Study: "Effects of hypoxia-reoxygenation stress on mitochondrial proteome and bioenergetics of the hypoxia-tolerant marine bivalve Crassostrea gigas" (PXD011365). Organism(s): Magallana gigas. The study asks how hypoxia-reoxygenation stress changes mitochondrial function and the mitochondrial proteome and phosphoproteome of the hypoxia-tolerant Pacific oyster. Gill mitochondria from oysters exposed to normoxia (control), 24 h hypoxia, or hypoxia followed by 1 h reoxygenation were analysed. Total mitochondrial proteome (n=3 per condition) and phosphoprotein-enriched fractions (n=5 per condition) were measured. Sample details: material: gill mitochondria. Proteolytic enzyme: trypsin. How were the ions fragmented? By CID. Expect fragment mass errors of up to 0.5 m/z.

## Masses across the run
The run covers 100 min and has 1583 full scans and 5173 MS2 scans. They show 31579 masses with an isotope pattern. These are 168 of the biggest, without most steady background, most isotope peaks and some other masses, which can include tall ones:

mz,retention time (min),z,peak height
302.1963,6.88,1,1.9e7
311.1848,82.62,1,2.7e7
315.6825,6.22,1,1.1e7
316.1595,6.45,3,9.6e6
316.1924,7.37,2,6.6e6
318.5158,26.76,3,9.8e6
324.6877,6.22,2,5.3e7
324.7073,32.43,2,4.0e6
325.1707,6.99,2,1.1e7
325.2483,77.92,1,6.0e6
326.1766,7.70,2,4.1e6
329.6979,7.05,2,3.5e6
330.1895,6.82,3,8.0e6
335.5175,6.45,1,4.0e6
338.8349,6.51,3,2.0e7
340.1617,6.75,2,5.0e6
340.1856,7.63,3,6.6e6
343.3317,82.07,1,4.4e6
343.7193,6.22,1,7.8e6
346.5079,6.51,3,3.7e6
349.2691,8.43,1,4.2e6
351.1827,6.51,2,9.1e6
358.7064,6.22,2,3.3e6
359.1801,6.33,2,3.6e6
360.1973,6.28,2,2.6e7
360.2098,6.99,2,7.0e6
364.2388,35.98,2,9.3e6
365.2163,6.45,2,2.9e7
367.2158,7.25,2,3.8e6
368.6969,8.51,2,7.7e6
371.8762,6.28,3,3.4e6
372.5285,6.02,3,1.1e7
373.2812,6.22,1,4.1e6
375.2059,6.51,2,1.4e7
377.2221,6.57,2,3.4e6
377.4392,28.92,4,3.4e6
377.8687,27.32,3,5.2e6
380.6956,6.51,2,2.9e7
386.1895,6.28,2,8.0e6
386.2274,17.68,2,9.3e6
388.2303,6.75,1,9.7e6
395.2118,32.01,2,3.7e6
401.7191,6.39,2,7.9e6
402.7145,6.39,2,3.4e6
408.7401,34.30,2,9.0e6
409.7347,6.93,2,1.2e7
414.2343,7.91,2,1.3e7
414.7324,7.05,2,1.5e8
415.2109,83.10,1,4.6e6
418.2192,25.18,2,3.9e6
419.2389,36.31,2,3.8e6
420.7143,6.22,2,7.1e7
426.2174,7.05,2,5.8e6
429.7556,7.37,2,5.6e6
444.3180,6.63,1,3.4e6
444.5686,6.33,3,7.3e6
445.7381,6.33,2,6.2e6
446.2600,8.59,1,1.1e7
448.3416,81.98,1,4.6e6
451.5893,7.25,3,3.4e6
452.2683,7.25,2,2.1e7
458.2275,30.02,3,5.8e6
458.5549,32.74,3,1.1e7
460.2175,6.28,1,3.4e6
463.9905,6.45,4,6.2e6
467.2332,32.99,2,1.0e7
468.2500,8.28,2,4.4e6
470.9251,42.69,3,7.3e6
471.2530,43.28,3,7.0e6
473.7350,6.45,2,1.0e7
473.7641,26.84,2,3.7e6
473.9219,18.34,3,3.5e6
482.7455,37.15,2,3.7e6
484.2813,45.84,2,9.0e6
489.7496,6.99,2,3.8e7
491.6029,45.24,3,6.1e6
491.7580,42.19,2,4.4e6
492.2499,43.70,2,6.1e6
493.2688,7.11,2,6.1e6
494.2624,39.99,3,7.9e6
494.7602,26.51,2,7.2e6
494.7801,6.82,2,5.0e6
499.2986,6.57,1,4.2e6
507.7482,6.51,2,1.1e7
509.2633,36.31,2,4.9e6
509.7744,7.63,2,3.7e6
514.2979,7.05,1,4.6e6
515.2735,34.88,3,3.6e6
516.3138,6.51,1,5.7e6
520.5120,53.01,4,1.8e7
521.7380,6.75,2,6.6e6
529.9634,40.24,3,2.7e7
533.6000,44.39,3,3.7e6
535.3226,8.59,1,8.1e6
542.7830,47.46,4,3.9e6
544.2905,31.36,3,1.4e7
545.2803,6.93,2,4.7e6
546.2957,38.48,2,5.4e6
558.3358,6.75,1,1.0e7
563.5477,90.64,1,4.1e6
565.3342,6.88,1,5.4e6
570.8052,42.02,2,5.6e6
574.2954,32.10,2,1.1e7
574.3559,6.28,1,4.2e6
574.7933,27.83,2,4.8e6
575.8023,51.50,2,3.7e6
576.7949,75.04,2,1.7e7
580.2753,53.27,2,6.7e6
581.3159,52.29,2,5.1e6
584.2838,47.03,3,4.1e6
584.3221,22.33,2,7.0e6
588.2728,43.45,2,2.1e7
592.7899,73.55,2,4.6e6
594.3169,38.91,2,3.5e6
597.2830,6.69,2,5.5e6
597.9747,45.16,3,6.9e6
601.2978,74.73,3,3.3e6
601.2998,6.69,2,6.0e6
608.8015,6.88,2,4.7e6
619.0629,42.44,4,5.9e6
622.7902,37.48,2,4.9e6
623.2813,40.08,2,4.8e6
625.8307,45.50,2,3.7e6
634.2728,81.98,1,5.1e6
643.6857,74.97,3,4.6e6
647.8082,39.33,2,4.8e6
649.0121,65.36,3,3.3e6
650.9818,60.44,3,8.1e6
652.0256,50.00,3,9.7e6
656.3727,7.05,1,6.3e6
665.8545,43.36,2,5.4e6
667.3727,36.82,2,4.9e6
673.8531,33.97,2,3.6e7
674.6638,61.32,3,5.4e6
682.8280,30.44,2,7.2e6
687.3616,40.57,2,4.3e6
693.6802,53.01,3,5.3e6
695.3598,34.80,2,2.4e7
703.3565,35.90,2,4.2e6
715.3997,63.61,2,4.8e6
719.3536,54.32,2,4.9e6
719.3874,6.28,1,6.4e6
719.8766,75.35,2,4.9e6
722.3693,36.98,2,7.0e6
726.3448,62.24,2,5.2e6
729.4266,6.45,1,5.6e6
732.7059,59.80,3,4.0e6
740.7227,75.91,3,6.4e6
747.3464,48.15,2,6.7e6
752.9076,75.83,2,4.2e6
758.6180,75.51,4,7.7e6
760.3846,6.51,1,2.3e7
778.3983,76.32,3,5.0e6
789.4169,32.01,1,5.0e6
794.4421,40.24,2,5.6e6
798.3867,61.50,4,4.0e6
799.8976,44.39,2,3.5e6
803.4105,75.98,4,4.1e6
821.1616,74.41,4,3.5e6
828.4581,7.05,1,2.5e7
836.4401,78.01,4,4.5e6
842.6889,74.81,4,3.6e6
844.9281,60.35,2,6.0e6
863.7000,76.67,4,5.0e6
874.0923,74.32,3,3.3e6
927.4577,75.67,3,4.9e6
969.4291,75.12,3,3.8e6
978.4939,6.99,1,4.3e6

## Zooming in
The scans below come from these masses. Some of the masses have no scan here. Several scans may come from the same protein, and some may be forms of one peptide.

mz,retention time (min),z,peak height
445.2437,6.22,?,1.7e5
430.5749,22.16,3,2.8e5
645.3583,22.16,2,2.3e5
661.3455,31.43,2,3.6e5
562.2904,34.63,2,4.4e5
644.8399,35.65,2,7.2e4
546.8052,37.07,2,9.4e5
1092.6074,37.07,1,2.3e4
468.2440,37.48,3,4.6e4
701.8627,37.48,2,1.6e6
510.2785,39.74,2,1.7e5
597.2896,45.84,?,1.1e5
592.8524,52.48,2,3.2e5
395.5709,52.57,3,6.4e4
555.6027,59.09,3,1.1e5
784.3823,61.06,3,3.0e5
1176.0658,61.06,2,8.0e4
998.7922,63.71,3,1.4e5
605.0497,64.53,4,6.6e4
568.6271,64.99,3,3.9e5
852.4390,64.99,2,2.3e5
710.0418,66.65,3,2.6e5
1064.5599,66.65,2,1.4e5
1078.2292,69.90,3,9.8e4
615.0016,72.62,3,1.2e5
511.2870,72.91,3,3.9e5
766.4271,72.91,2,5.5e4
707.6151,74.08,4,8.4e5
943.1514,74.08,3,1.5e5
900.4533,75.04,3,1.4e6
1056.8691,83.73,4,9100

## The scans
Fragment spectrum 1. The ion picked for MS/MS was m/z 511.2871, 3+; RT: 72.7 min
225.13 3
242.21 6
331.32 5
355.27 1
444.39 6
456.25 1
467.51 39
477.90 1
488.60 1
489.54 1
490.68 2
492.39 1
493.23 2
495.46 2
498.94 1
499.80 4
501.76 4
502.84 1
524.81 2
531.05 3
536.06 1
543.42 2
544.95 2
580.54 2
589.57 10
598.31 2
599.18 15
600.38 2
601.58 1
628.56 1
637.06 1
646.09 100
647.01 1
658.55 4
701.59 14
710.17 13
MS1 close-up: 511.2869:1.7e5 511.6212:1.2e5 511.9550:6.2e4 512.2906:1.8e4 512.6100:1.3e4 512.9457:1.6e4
Peak assignments: b2-NH3 at 225.13, b2 at 242.21, y3 at 331.32, y4 at 444.39, y8^2+ at 467.51, b9^2+ at 544.95, y10^2+ at 589.57, b5 at 599.18, y11^2+ at 646.09, y6 at 658.55, y12^2+ at 710.17
Peptide call: IQLEDFKDVLGVR (prob. 0.99)

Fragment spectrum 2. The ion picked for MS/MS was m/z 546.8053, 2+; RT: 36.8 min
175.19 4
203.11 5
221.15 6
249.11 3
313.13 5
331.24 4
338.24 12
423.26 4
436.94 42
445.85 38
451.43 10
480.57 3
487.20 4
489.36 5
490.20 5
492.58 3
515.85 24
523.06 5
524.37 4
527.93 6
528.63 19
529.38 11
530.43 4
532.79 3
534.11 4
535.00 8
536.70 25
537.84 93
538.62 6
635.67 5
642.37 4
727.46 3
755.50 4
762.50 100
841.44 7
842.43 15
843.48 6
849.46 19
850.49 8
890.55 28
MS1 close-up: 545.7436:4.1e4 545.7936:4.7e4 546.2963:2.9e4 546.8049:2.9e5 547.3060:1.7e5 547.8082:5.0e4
Peak assignments: b2 at 203.11, b3-H2O at 313.13, b3 at 331.24, y2 at 338.24, y7-H2O^2+ at 436.94, y7^2+ at 445.85, y3 at 451.43, precursor-H2O^2+ at 537.84, b6 at 642.37, a7 at 727.46, b7 at 755.50, y6 at 762.50, y7 at 890.55
Peptide call: TTQPTLLYR (prob. 0.99)

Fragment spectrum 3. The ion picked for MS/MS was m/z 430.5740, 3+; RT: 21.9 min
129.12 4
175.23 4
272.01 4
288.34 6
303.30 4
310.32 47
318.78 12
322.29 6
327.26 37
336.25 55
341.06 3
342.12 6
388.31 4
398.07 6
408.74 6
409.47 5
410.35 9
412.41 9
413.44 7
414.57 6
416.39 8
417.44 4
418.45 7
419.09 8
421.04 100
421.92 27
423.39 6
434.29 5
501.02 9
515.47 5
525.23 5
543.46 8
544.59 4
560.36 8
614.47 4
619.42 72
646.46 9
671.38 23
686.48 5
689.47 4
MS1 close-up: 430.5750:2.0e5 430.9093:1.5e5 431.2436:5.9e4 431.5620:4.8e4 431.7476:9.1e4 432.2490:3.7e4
Peak assignments: y2 or y5^2+ at 310.32, b3 at 327.26, b6^2+ at 336.25, y3 at 423.39, b8^2+ at 434.29, b5 at 543.46, b5 M+1 at 544.59, y5 at 619.42, b6 at 671.38
Peptide call: KPTDTQPVLYK (prob. 0.98)

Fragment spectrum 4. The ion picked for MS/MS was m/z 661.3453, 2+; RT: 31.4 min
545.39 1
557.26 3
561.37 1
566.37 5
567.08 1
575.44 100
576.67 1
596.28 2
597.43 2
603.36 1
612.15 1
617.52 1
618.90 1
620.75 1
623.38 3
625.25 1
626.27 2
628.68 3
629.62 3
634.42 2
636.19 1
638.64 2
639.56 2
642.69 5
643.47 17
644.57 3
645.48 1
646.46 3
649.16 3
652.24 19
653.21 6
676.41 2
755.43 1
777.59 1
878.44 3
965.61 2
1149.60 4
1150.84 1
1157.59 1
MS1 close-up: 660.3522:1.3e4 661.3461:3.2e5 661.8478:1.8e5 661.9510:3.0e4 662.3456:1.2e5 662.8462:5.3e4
Peak assignments: y11-H2O^2+ at 566.37, y11^2+ at 575.44, b7 at 646.46, precursor-H2O^2+ at 652.24, y8 at 878.44, y11 at 1149.60
Peptide call: ATPSSTTDSLTIK (prob. 0.99)

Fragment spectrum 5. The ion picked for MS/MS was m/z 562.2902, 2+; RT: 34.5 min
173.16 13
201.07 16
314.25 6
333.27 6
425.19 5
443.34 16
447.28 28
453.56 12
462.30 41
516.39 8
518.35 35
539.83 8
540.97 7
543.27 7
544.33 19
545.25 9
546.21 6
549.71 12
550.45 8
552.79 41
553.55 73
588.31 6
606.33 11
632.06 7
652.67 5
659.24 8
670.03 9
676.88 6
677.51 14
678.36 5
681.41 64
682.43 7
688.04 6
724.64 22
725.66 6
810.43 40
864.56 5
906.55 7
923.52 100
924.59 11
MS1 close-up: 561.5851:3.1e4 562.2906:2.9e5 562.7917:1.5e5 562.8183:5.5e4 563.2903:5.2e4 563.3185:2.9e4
Peak assignments: a2 at 173.16, b2 at 201.07, b3 at 314.25, y3 at 333.27, b4-H2O at 425.19, b4 at 443.34, y4 at 447.28, y8^2+ at 462.30, y5 at 518.35, precursor-H2O^2+ at 553.55, b5-H2O at 588.31, b5 at 606.33, b6 at 677.51, b6 M+1 at 678.36, y6 at 681.41, y6 M+1 at 682.43, y7 at 810.43, a8 at 864.56, y8-NH3 at 906.55, y8 at 923.52, y8 M+1 at 924.59
Peptide call: TVLEYANTGR (prob. 0.99)

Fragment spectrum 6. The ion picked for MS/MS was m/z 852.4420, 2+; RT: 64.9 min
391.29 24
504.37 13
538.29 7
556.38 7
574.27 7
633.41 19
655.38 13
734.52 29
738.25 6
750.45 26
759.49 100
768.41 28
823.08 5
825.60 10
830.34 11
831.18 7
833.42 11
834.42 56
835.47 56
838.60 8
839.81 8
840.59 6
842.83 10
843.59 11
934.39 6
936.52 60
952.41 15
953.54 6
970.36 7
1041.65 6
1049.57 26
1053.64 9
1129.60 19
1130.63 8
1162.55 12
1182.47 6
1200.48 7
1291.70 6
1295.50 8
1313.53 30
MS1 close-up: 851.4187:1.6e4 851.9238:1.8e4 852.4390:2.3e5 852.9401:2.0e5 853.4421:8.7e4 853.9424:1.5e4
Peak assignments: y3 at 391.29, y4 at 504.37, y5 at 633.41, b6 at 655.38, y6 at 734.52, b7-H2O at 750.45, y13^2+ at 759.49, b7 at 768.41, y7 at 835.47, precursor-H2O^2+ at 843.59, y8 at 936.52, y9 at 1049.57, b10-H2O at 1053.64, y10 at 1162.55, y11 at 1291.70
Peptide call: VSPEELLTTTEISER (prob. 0.90)

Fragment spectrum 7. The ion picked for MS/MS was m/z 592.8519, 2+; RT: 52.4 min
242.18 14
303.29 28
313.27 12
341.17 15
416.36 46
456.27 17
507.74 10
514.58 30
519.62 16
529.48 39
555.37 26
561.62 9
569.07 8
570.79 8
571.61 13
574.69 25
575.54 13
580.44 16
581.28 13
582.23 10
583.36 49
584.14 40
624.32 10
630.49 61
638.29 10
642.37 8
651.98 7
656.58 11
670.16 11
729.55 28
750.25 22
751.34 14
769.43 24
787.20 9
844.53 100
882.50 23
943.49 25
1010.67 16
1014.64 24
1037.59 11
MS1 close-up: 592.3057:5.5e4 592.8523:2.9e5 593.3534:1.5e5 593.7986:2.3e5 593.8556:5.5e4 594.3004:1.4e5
Peak assignments: b3 at 242.18, y2 at 303.29, a4 at 313.27, b4 at 341.17, y3 at 416.36, b5 at 456.27, y9^2+ at 507.74, y4 at 529.48, b6 at 555.37, precursor-H2O^2+ at 583.36, y5 at 630.49, b7-H2O at 638.29, b7 at 656.58, y6 at 729.55, b8 at 769.43, y7 at 844.53, b9 at 882.50, y8 at 943.49, b10 at 1010.67, y9 at 1014.64
Peptide call: VAAVDVTLLQR (prob. 0.99)

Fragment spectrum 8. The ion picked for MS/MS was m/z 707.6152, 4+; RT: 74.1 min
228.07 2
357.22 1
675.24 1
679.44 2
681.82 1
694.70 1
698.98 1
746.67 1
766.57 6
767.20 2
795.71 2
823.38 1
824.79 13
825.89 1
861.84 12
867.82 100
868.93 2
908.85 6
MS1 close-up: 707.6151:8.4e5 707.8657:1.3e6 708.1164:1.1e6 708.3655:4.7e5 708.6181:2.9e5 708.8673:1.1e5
Peak assignments: b3 at 357.22, y14^2+ at 766.57, y21^3+ at 795.71, y22^3+ at 824.79, y23^3+ at 867.82
Peptide call: NIESFDVSYKIPDDDTLYPLLGGKK (prob. 0.90)

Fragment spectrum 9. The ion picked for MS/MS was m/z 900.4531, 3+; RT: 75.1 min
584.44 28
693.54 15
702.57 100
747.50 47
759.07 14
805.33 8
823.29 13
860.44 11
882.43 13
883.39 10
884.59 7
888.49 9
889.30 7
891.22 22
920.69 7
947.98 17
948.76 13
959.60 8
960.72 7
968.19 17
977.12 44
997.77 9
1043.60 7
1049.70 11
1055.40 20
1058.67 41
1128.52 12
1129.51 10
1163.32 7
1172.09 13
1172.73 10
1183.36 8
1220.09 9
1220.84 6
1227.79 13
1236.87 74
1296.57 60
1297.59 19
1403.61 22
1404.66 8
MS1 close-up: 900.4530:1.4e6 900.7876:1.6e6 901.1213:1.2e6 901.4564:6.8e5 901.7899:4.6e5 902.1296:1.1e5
Peak assignments: y6 at 584.44, y13^2+ at 702.57, y7 at 747.50, y14^2+ at 759.07, b7 at 805.33, y15^2+ at 823.29, y8 at 860.44, b16^2+ at 920.69, y17^2+ at 947.98, b17^2+ at 977.12, y18^2+ at 997.77, b9 at 1055.40, b18^2+ at 1058.67, y20^2+ at 1128.52, y21^2+ at 1172.09, b10 at 1183.36, b21^2+ at 1220.09, y22-H2O^2+ at 1227.79, y22^2+ at 1236.87, b11 at 1296.57, b11 M+1 at 1297.59, y13 at 1403.61, y13 M+1 at 1404.66
Peptide call: NIESFDVSYKIPDDDTLYPLLGGK (prob. 0.99)

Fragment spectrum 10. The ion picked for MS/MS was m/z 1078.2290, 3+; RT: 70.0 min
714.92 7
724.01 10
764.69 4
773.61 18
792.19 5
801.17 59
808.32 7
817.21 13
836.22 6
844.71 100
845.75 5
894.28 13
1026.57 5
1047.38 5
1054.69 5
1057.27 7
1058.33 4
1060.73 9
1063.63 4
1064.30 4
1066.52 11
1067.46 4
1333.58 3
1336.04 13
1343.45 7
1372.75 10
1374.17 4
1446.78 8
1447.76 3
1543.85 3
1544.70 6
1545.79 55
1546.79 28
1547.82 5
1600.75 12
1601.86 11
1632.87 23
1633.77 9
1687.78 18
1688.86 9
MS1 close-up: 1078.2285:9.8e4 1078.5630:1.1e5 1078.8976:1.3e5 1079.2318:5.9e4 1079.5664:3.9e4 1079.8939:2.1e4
Peak assignments: b13^2+ at 724.01, b14^2+ at 773.61, y16^2+ at 801.17, b15^2+ at 817.21, y17^2+ at 844.71, y18^2+ at 894.28, b20-H2O^2+ at 1063.63, b12 at 1333.58, b25^2+ at 1343.45, b13 at 1446.78, b13 M+1 at 1447.76, b30^2+ at 1543.85, b14 at 1545.79, b14 M+1 at 1546.79, y16 at 1600.75, y16 M+1 at 1601.86, b15 at 1632.87, b15 M+1 at 1633.77, y17 at 1687.78, y17 M+1 at 1688.86
Peptide call: TVLEYANTGRDLLVSPPSTENSLLNSGGSLK (prob. 0.60)

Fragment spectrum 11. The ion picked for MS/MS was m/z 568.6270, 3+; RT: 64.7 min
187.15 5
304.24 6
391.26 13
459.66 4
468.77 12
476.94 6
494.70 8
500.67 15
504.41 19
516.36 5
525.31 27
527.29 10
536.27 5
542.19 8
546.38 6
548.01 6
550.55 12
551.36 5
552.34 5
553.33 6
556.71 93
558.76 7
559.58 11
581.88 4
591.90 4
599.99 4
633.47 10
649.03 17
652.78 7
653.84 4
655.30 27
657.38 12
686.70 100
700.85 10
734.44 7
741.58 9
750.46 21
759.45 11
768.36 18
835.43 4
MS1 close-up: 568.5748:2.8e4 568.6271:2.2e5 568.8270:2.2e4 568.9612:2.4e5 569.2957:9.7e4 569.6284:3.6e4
Same neutral mass as scan 6, in a different charge state and at about the same time. The peaks in common include scan 6's b6, b7, y3, y4, y5, y6, y7 and y13^2+.
Peak assignments: b2 at 187.15, y2 at 304.24, y3 at 391.26, y8^2+ at 468.77, b9-H2O^2+ at 476.94, y4 at 504.41, y9-H2O^2+ at 516.36, y9^2+ at 525.31, b10-H2O^2+ at 527.29, b10^2+ at 536.27, b5 at 542.19, y10^2+ at 581.88, b11-H2O^2+ at 591.90, y5 at 633.47, b6 at 655.30, b12^2+ at 657.38, b13^2+ at 700.85, y6 at 734.44, b7-H2O or y13-H2O^2+ at 750.46, y13^2+ at 759.45, b7 at 768.36, y7 at 835.43
Peptide call: VSPEELLTTTEISER (prob. 0.99)

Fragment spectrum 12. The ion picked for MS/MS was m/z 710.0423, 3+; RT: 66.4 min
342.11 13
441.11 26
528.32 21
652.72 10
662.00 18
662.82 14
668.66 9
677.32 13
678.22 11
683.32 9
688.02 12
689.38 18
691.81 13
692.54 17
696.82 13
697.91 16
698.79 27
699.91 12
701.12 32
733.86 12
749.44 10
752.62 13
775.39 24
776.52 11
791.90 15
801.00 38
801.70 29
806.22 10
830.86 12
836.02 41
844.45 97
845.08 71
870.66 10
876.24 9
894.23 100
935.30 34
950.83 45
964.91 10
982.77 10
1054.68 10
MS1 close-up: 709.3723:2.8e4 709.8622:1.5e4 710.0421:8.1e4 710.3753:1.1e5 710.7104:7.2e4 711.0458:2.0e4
Peak assignments: b3 at 342.11, b4 at 441.11, b5 at 528.32, b13^2+ at 677.32, b14^2+ at 733.86, y15^2+ at 752.62, y8 at 775.39, y8 M+1 at 776.52, y16^2+ at 801.00, y17^2+ at 844.45, y18^2+ at 894.23, b19^2+ at 935.30, y19^2+ at 950.83
Peptide call: DLLVSPPSTENSLLNSGGSLK (prob. 0.90)

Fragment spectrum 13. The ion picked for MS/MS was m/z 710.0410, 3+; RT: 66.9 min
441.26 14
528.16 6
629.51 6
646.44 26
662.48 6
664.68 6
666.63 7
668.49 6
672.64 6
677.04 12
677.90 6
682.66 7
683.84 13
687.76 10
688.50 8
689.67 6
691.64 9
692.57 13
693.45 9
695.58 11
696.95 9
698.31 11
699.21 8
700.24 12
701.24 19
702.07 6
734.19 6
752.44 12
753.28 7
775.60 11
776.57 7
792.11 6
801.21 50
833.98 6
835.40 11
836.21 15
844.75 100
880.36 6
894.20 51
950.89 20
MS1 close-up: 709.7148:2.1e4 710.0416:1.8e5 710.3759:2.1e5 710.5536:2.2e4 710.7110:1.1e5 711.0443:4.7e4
The same precursor as scan 12. The peaks in common include that scan's b4, b5, y8, y15^2+, y16^2+, y17^2+, y18^2+ and y19^2+.
Peak assignments: b4 at 441.26, b5 at 528.16, y7 at 662.48, b13-H2O^2+ at 668.49, y15^2+ at 752.44, y8 at 775.60, y8 M+1 at 776.57, y16^2+ at 801.21, y17^2+ at 844.75, y18^2+ at 894.20, y19^2+ at 950.89
Peptide call: DLLVSPPSTENSLLNSGGSLK (prob. 0.90)

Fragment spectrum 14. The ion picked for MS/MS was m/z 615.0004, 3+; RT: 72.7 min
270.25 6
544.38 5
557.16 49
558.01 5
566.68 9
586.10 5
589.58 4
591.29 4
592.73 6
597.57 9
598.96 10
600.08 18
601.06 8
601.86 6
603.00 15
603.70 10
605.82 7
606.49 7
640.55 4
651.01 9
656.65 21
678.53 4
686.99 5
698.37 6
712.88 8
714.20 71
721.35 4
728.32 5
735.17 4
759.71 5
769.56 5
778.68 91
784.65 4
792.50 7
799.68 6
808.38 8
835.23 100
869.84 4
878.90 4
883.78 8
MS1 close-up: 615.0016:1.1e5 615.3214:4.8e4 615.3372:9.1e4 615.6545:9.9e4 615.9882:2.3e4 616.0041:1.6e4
Peak assignments: y15^3+ at 557.16, y11^2+ at 600.08, y12^2+ at 656.65, y6-NH3 at 698.37, y13^2+ or b14^2+ at 714.20, y14^2+ at 778.68, y15^2+ or b16^2+ at 835.23
Peptide call: SSLEDIDAALIQGINKR (prob. 0.90)

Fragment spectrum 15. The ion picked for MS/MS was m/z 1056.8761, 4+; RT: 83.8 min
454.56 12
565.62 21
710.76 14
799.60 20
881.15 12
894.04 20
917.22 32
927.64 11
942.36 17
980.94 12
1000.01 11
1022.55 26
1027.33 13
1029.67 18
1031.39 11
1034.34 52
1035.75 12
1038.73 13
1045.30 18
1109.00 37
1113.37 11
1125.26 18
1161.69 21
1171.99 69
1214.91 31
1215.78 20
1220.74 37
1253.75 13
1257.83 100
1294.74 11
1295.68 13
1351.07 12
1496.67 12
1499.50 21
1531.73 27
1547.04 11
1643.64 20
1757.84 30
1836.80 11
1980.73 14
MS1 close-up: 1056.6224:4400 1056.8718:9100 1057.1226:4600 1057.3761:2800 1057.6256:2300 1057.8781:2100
Peak assignments: b18^2+ at 1022.55, y18^2+ at 1034.34, y9 at 1038.73, y31^3+ at 1171.99, y32^3+ at 1214.91, y21^2+ or b22^2+ at 1220.74, y33^3+ at 1257.83, y26^2+ at 1496.67, b31-H2O^2+ at 1757.84
Peptide call: LLLLQEPLIVVGAFYLLFLAVIVYVRLDFSITKDEAK picked at isotope +2 (prob. 0.85)

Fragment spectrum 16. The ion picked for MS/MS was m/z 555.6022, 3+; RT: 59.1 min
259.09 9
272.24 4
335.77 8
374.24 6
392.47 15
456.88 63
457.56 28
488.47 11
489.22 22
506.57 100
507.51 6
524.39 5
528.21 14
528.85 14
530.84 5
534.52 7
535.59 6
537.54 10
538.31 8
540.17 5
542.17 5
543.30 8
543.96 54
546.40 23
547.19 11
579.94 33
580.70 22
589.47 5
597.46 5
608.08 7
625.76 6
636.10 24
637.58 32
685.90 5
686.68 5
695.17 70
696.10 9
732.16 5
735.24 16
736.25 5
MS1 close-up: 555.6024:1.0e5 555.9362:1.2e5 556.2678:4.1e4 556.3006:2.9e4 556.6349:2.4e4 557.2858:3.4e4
Peak assignments: b2-H2O at 259.09, y2 at 272.24, y5^2+ at 335.77, y6^2+ at 392.47, y7^2+ at 456.88, b4-H2O or b8-H2O^2+ at 489.22, y8^2+ at 506.57, y4-NH3 at 524.39, y9^2+ at 579.94, b5-H2O at 636.10, y10^2+ at 637.58, y11^2+ at 695.17, b6-H2O at 735.24, b6-H2O M+1 at 736.25
Peptide call: EM[Oxidation]DDFVELELRPR (prob. 0.99)

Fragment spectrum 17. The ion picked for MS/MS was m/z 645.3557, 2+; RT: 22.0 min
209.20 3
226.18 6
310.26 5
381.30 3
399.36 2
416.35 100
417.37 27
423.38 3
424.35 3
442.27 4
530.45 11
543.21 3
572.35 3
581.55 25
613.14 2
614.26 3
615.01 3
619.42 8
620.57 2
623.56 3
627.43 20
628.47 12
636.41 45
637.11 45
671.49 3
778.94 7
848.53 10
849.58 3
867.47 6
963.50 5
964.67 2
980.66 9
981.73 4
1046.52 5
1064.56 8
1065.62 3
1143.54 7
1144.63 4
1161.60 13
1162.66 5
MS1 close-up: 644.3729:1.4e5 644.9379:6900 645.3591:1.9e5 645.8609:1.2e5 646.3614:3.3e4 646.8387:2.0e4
Same neutral mass as scan 3, at another charge and at about the same time. Recurring here: that scan's b5, b6, y3 and y5.
Peak assignments: b2-NH3 at 209.20, b2 at 226.18, y3 at 423.38, b4 at 442.27, b5 at 543.21, y10^2+ at 581.55, y5 at 619.42, y5 M+1 at 620.57, precursor-H2O^2+ at 636.41, b6 at 671.49, y7 at 848.53, b8 at 867.47, b9 at 980.66, b9 M+1 at 981.73, y9-H2O at 1046.52, y9 at 1064.56, y9 M+1 at 1065.62, y10 at 1161.60, y10 M+1 at 1162.66
Peptide call: KPTDTQPVLYK (prob. 0.99)

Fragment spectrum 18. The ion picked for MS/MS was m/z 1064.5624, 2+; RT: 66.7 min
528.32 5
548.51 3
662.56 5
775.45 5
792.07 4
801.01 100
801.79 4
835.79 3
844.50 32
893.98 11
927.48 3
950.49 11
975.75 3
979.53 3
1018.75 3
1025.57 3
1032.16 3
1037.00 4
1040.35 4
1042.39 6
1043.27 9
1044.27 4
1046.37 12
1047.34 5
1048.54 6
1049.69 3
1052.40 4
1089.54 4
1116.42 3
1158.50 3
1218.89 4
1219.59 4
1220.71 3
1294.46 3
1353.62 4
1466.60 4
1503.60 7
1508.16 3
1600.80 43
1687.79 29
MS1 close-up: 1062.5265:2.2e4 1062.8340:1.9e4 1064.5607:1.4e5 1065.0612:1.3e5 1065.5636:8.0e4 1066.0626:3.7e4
The same neutral mass as scan 12, in a different charge state and at about the same time. Recurring here: scan 12's b5, y8, y16^2+, y17^2+, y18^2+ and y19^2+.
Peak assignments: b5 at 528.32, y8 at 775.45, y16^2+ at 801.01, y17^2+ at 844.50, y18^2+ at 893.98, y19^2+ at 950.49, y11 at 1089.54, b13 at 1353.62, b14 at 1466.60, y15 at 1503.60, y16 at 1600.80, y17 at 1687.79
Peptide call: DLLVSPPSTENSLLNSGGSLK (prob. 0.99)

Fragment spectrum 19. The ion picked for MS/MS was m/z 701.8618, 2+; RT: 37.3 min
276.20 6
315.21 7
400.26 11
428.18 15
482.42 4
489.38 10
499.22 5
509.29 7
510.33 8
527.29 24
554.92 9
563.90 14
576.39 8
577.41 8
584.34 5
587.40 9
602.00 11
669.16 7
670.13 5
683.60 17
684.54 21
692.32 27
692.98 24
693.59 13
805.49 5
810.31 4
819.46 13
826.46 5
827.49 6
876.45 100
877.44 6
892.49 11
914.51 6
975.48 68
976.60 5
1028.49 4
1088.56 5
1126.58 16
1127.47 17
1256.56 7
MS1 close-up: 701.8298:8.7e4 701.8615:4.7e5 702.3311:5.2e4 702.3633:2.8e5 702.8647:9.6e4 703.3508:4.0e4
Peak assignments: y2 at 276.20, b3 at 315.21, a4 at 400.26, b4 at 428.18, y4 at 489.38, a5 at 499.22, b5-H2O at 509.29, b5-NH3 at 510.33, b5 at 527.29, y5 at 576.39, b6 at 584.34, y11^2+ at 602.00, precursor-H2O^2+ at 692.98, b8-NH3 at 810.31, y7 at 819.46, b8 at 827.49, y8 at 876.45, y8 M+1 at 877.44, b9 at 914.51, y9 at 975.48, y9 M+1 at 976.60, b10 at 1028.49, y10 at 1088.56, b11 at 1127.47, b12 at 1256.56
Peptide call: SLNIVGDQSNVEK (prob. 0.99)

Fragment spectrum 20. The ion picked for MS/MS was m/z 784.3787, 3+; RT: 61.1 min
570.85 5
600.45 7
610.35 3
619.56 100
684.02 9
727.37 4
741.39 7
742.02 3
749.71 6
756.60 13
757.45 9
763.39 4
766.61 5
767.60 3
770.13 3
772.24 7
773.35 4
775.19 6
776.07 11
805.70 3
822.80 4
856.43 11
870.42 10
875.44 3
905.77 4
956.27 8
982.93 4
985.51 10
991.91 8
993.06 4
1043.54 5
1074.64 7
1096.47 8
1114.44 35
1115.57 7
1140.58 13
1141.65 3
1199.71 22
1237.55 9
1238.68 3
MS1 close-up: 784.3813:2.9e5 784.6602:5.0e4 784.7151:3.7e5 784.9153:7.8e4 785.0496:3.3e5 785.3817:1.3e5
Peak assignments: y10^2+ at 570.85, y11^2+ at 619.56, y12^2+ at 684.02, b7 at 870.42, b8 at 985.51, y9 at 1043.54, b18^2+ at 1074.64, b9-H2O at 1096.47, b9 at 1114.44, b9 M+1 at 1115.57, y10 at 1140.58, y10 M+1 at 1141.65, y11 at 1237.55, y11 M+1 at 1238.68
Peptide call: [Acetyl]-SEEKQILDEPPPSYESLYGK (prob. 0.90)

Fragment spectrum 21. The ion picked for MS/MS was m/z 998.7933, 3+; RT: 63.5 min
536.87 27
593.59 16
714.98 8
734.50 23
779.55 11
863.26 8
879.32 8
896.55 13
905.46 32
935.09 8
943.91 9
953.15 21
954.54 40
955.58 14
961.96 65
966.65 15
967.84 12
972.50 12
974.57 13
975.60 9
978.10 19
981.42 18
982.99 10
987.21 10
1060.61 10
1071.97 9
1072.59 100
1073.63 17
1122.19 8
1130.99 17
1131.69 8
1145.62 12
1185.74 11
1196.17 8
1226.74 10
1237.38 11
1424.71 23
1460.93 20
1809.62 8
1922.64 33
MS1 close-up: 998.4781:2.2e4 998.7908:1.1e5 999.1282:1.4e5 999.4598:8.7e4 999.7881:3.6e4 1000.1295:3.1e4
Peak assignments: y10^2+ at 536.87, y11^2+ at 593.59, y13^2+ at 714.98, y7 at 734.50, y14^2+ at 779.55, b10 at 863.26, y16^2+ at 879.32, b19-H2O^2+ at 896.55, b19^2+ at 905.46, b20-H2O^2+ at 953.15, b20^2+ at 961.96, y10 at 1072.59, y10 M+1 at 1073.63, b23-H2O^2+ at 1122.19, b23^2+ at 1130.99, y22^2+ at 1145.62, y11 at 1185.74, y23^2+ at 1196.17, b14 at 1237.38, b29^2+ at 1424.71, b19 at 1809.62, b20 at 1922.64
Peptide call: SSGDDAATSASDTASLENEIPQISGDSQIK (prob. 0.90)

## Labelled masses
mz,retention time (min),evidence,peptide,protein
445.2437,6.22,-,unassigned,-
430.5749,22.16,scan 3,KPTDTQPVLYK,a variant or close relative of SCO-spondin (K1RAN3)
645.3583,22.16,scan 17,KPTDTQPVLYK,a variant or close relative of SCO-spondin (K1RAN3)
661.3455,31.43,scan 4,ATPSSTTDSLTIK,SCO-spondin (K1RAN3)
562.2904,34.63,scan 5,TVLEYANTGR,SCO-spondin (K1RAN3)
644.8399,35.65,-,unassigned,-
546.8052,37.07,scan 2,TTQPTLLYR,SCO-spondin (K1RAN3)
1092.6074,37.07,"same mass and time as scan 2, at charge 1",TTQPTLLYR,SCO-spondin (K1RAN3)
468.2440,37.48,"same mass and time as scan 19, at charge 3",SLNIVGDQSNVEK,SCO-spondin (K1RAN3)
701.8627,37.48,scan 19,SLNIVGDQSNVEK,SCO-spondin (K1RAN3)
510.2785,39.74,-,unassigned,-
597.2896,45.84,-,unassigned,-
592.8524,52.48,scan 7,VAAVDVTLLQR,SCO-spondin (K1RAN3)
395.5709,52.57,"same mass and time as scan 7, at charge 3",VAAVDVTLLQR,SCO-spondin (K1RAN3)
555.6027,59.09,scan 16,EM[Oxidation]DDFVELELRPR,Dolichyl-diphosphooligosaccharide--protein glycosyltransferase subunit 1 (A0A8W8LRU3)
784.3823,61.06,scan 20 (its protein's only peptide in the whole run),[Acetyl]-SEEKQILDEPPPSYESLYGK,Uncharacterized protein (A0A8W8JNF2) (rests on one peptide)
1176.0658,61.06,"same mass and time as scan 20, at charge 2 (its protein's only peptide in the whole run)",[Acetyl]-SEEKQILDEPPPSYESLYGK,Uncharacterized protein (A0A8W8JNF2) (rests on one peptide)
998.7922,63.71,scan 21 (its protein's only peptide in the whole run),SSGDDAATSASDTASLENEIPQISGDSQIK,Fibrillin-1 (K1RFL8) (rests on one peptide)
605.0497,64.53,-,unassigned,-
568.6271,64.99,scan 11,VSPEELLTTTEISER,SCO-spondin (K1RAN3)
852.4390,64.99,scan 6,VSPEELLTTTEISER,SCO-spondin (K1RAN3)
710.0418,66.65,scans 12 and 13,DLLVSPPSTENSLLNSGGSLK,SCO-spondin (K1RAN3)
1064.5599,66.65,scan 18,DLLVSPPSTENSLLNSGGSLK,SCO-spondin (K1RAN3)
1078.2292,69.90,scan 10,TVLEYANTGRDLLVSPPSTENSLLNSGGSLK (uncertain),"SCO-spondin (K1RAN3), if the peptide is right"
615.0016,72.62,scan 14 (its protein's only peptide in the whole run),SSLEDIDAALIQGINKR,"Bullous pemphigoid antigen 1, isoforms 1/2/3/4 (K1PNP9) (rests on one peptide)"
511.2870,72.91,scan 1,IQLEDFKDVLGVR,a variant or close relative of NADPH oxidase 5 (A0A8W8NU14)
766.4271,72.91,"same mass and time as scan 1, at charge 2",IQLEDFKDVLGVR,a variant or close relative of NADPH oxidase 5 (A0A8W8NU14)
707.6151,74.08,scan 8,NIESFDVSYKIPDDDTLYPLLGGKK,SCO-spondin (K1RAN3)
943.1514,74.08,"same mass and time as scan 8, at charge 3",NIESFDVSYKIPDDDTLYPLLGGKK,SCO-spondin (K1RAN3)
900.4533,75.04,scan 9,NIESFDVSYKIPDDDTLYPLLGGK,SCO-spondin (K1RAN3)
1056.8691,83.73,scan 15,LLLLQEPLIVVGAFYLLFLAVIVYVRLDFSITKDEAK picked at isotope +2,Dolichyl-diphosphooligosaccharide--protein glycosyltransferase subunit 1 (A0A8W8LRU3)

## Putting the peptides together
- Scans 2, 3, 4, 5, 6, 7, 8, 9, 11, 12, 13, 17, 18 and 19: 10 peptides of SCO-spondin (CGI_10022621, K1RAN3, Magallana gigas) or of its close relatives. Scan 10 may belong here too.
- Scans 15 and 16: 2 peptides of Dolichyl-diphosphooligosaccharide--protein glycosyltransferase subunit 1 (A0A8W8LRU3, Magallana gigas). These scans cover residues 301-313 and 427-463 of its 602 residues.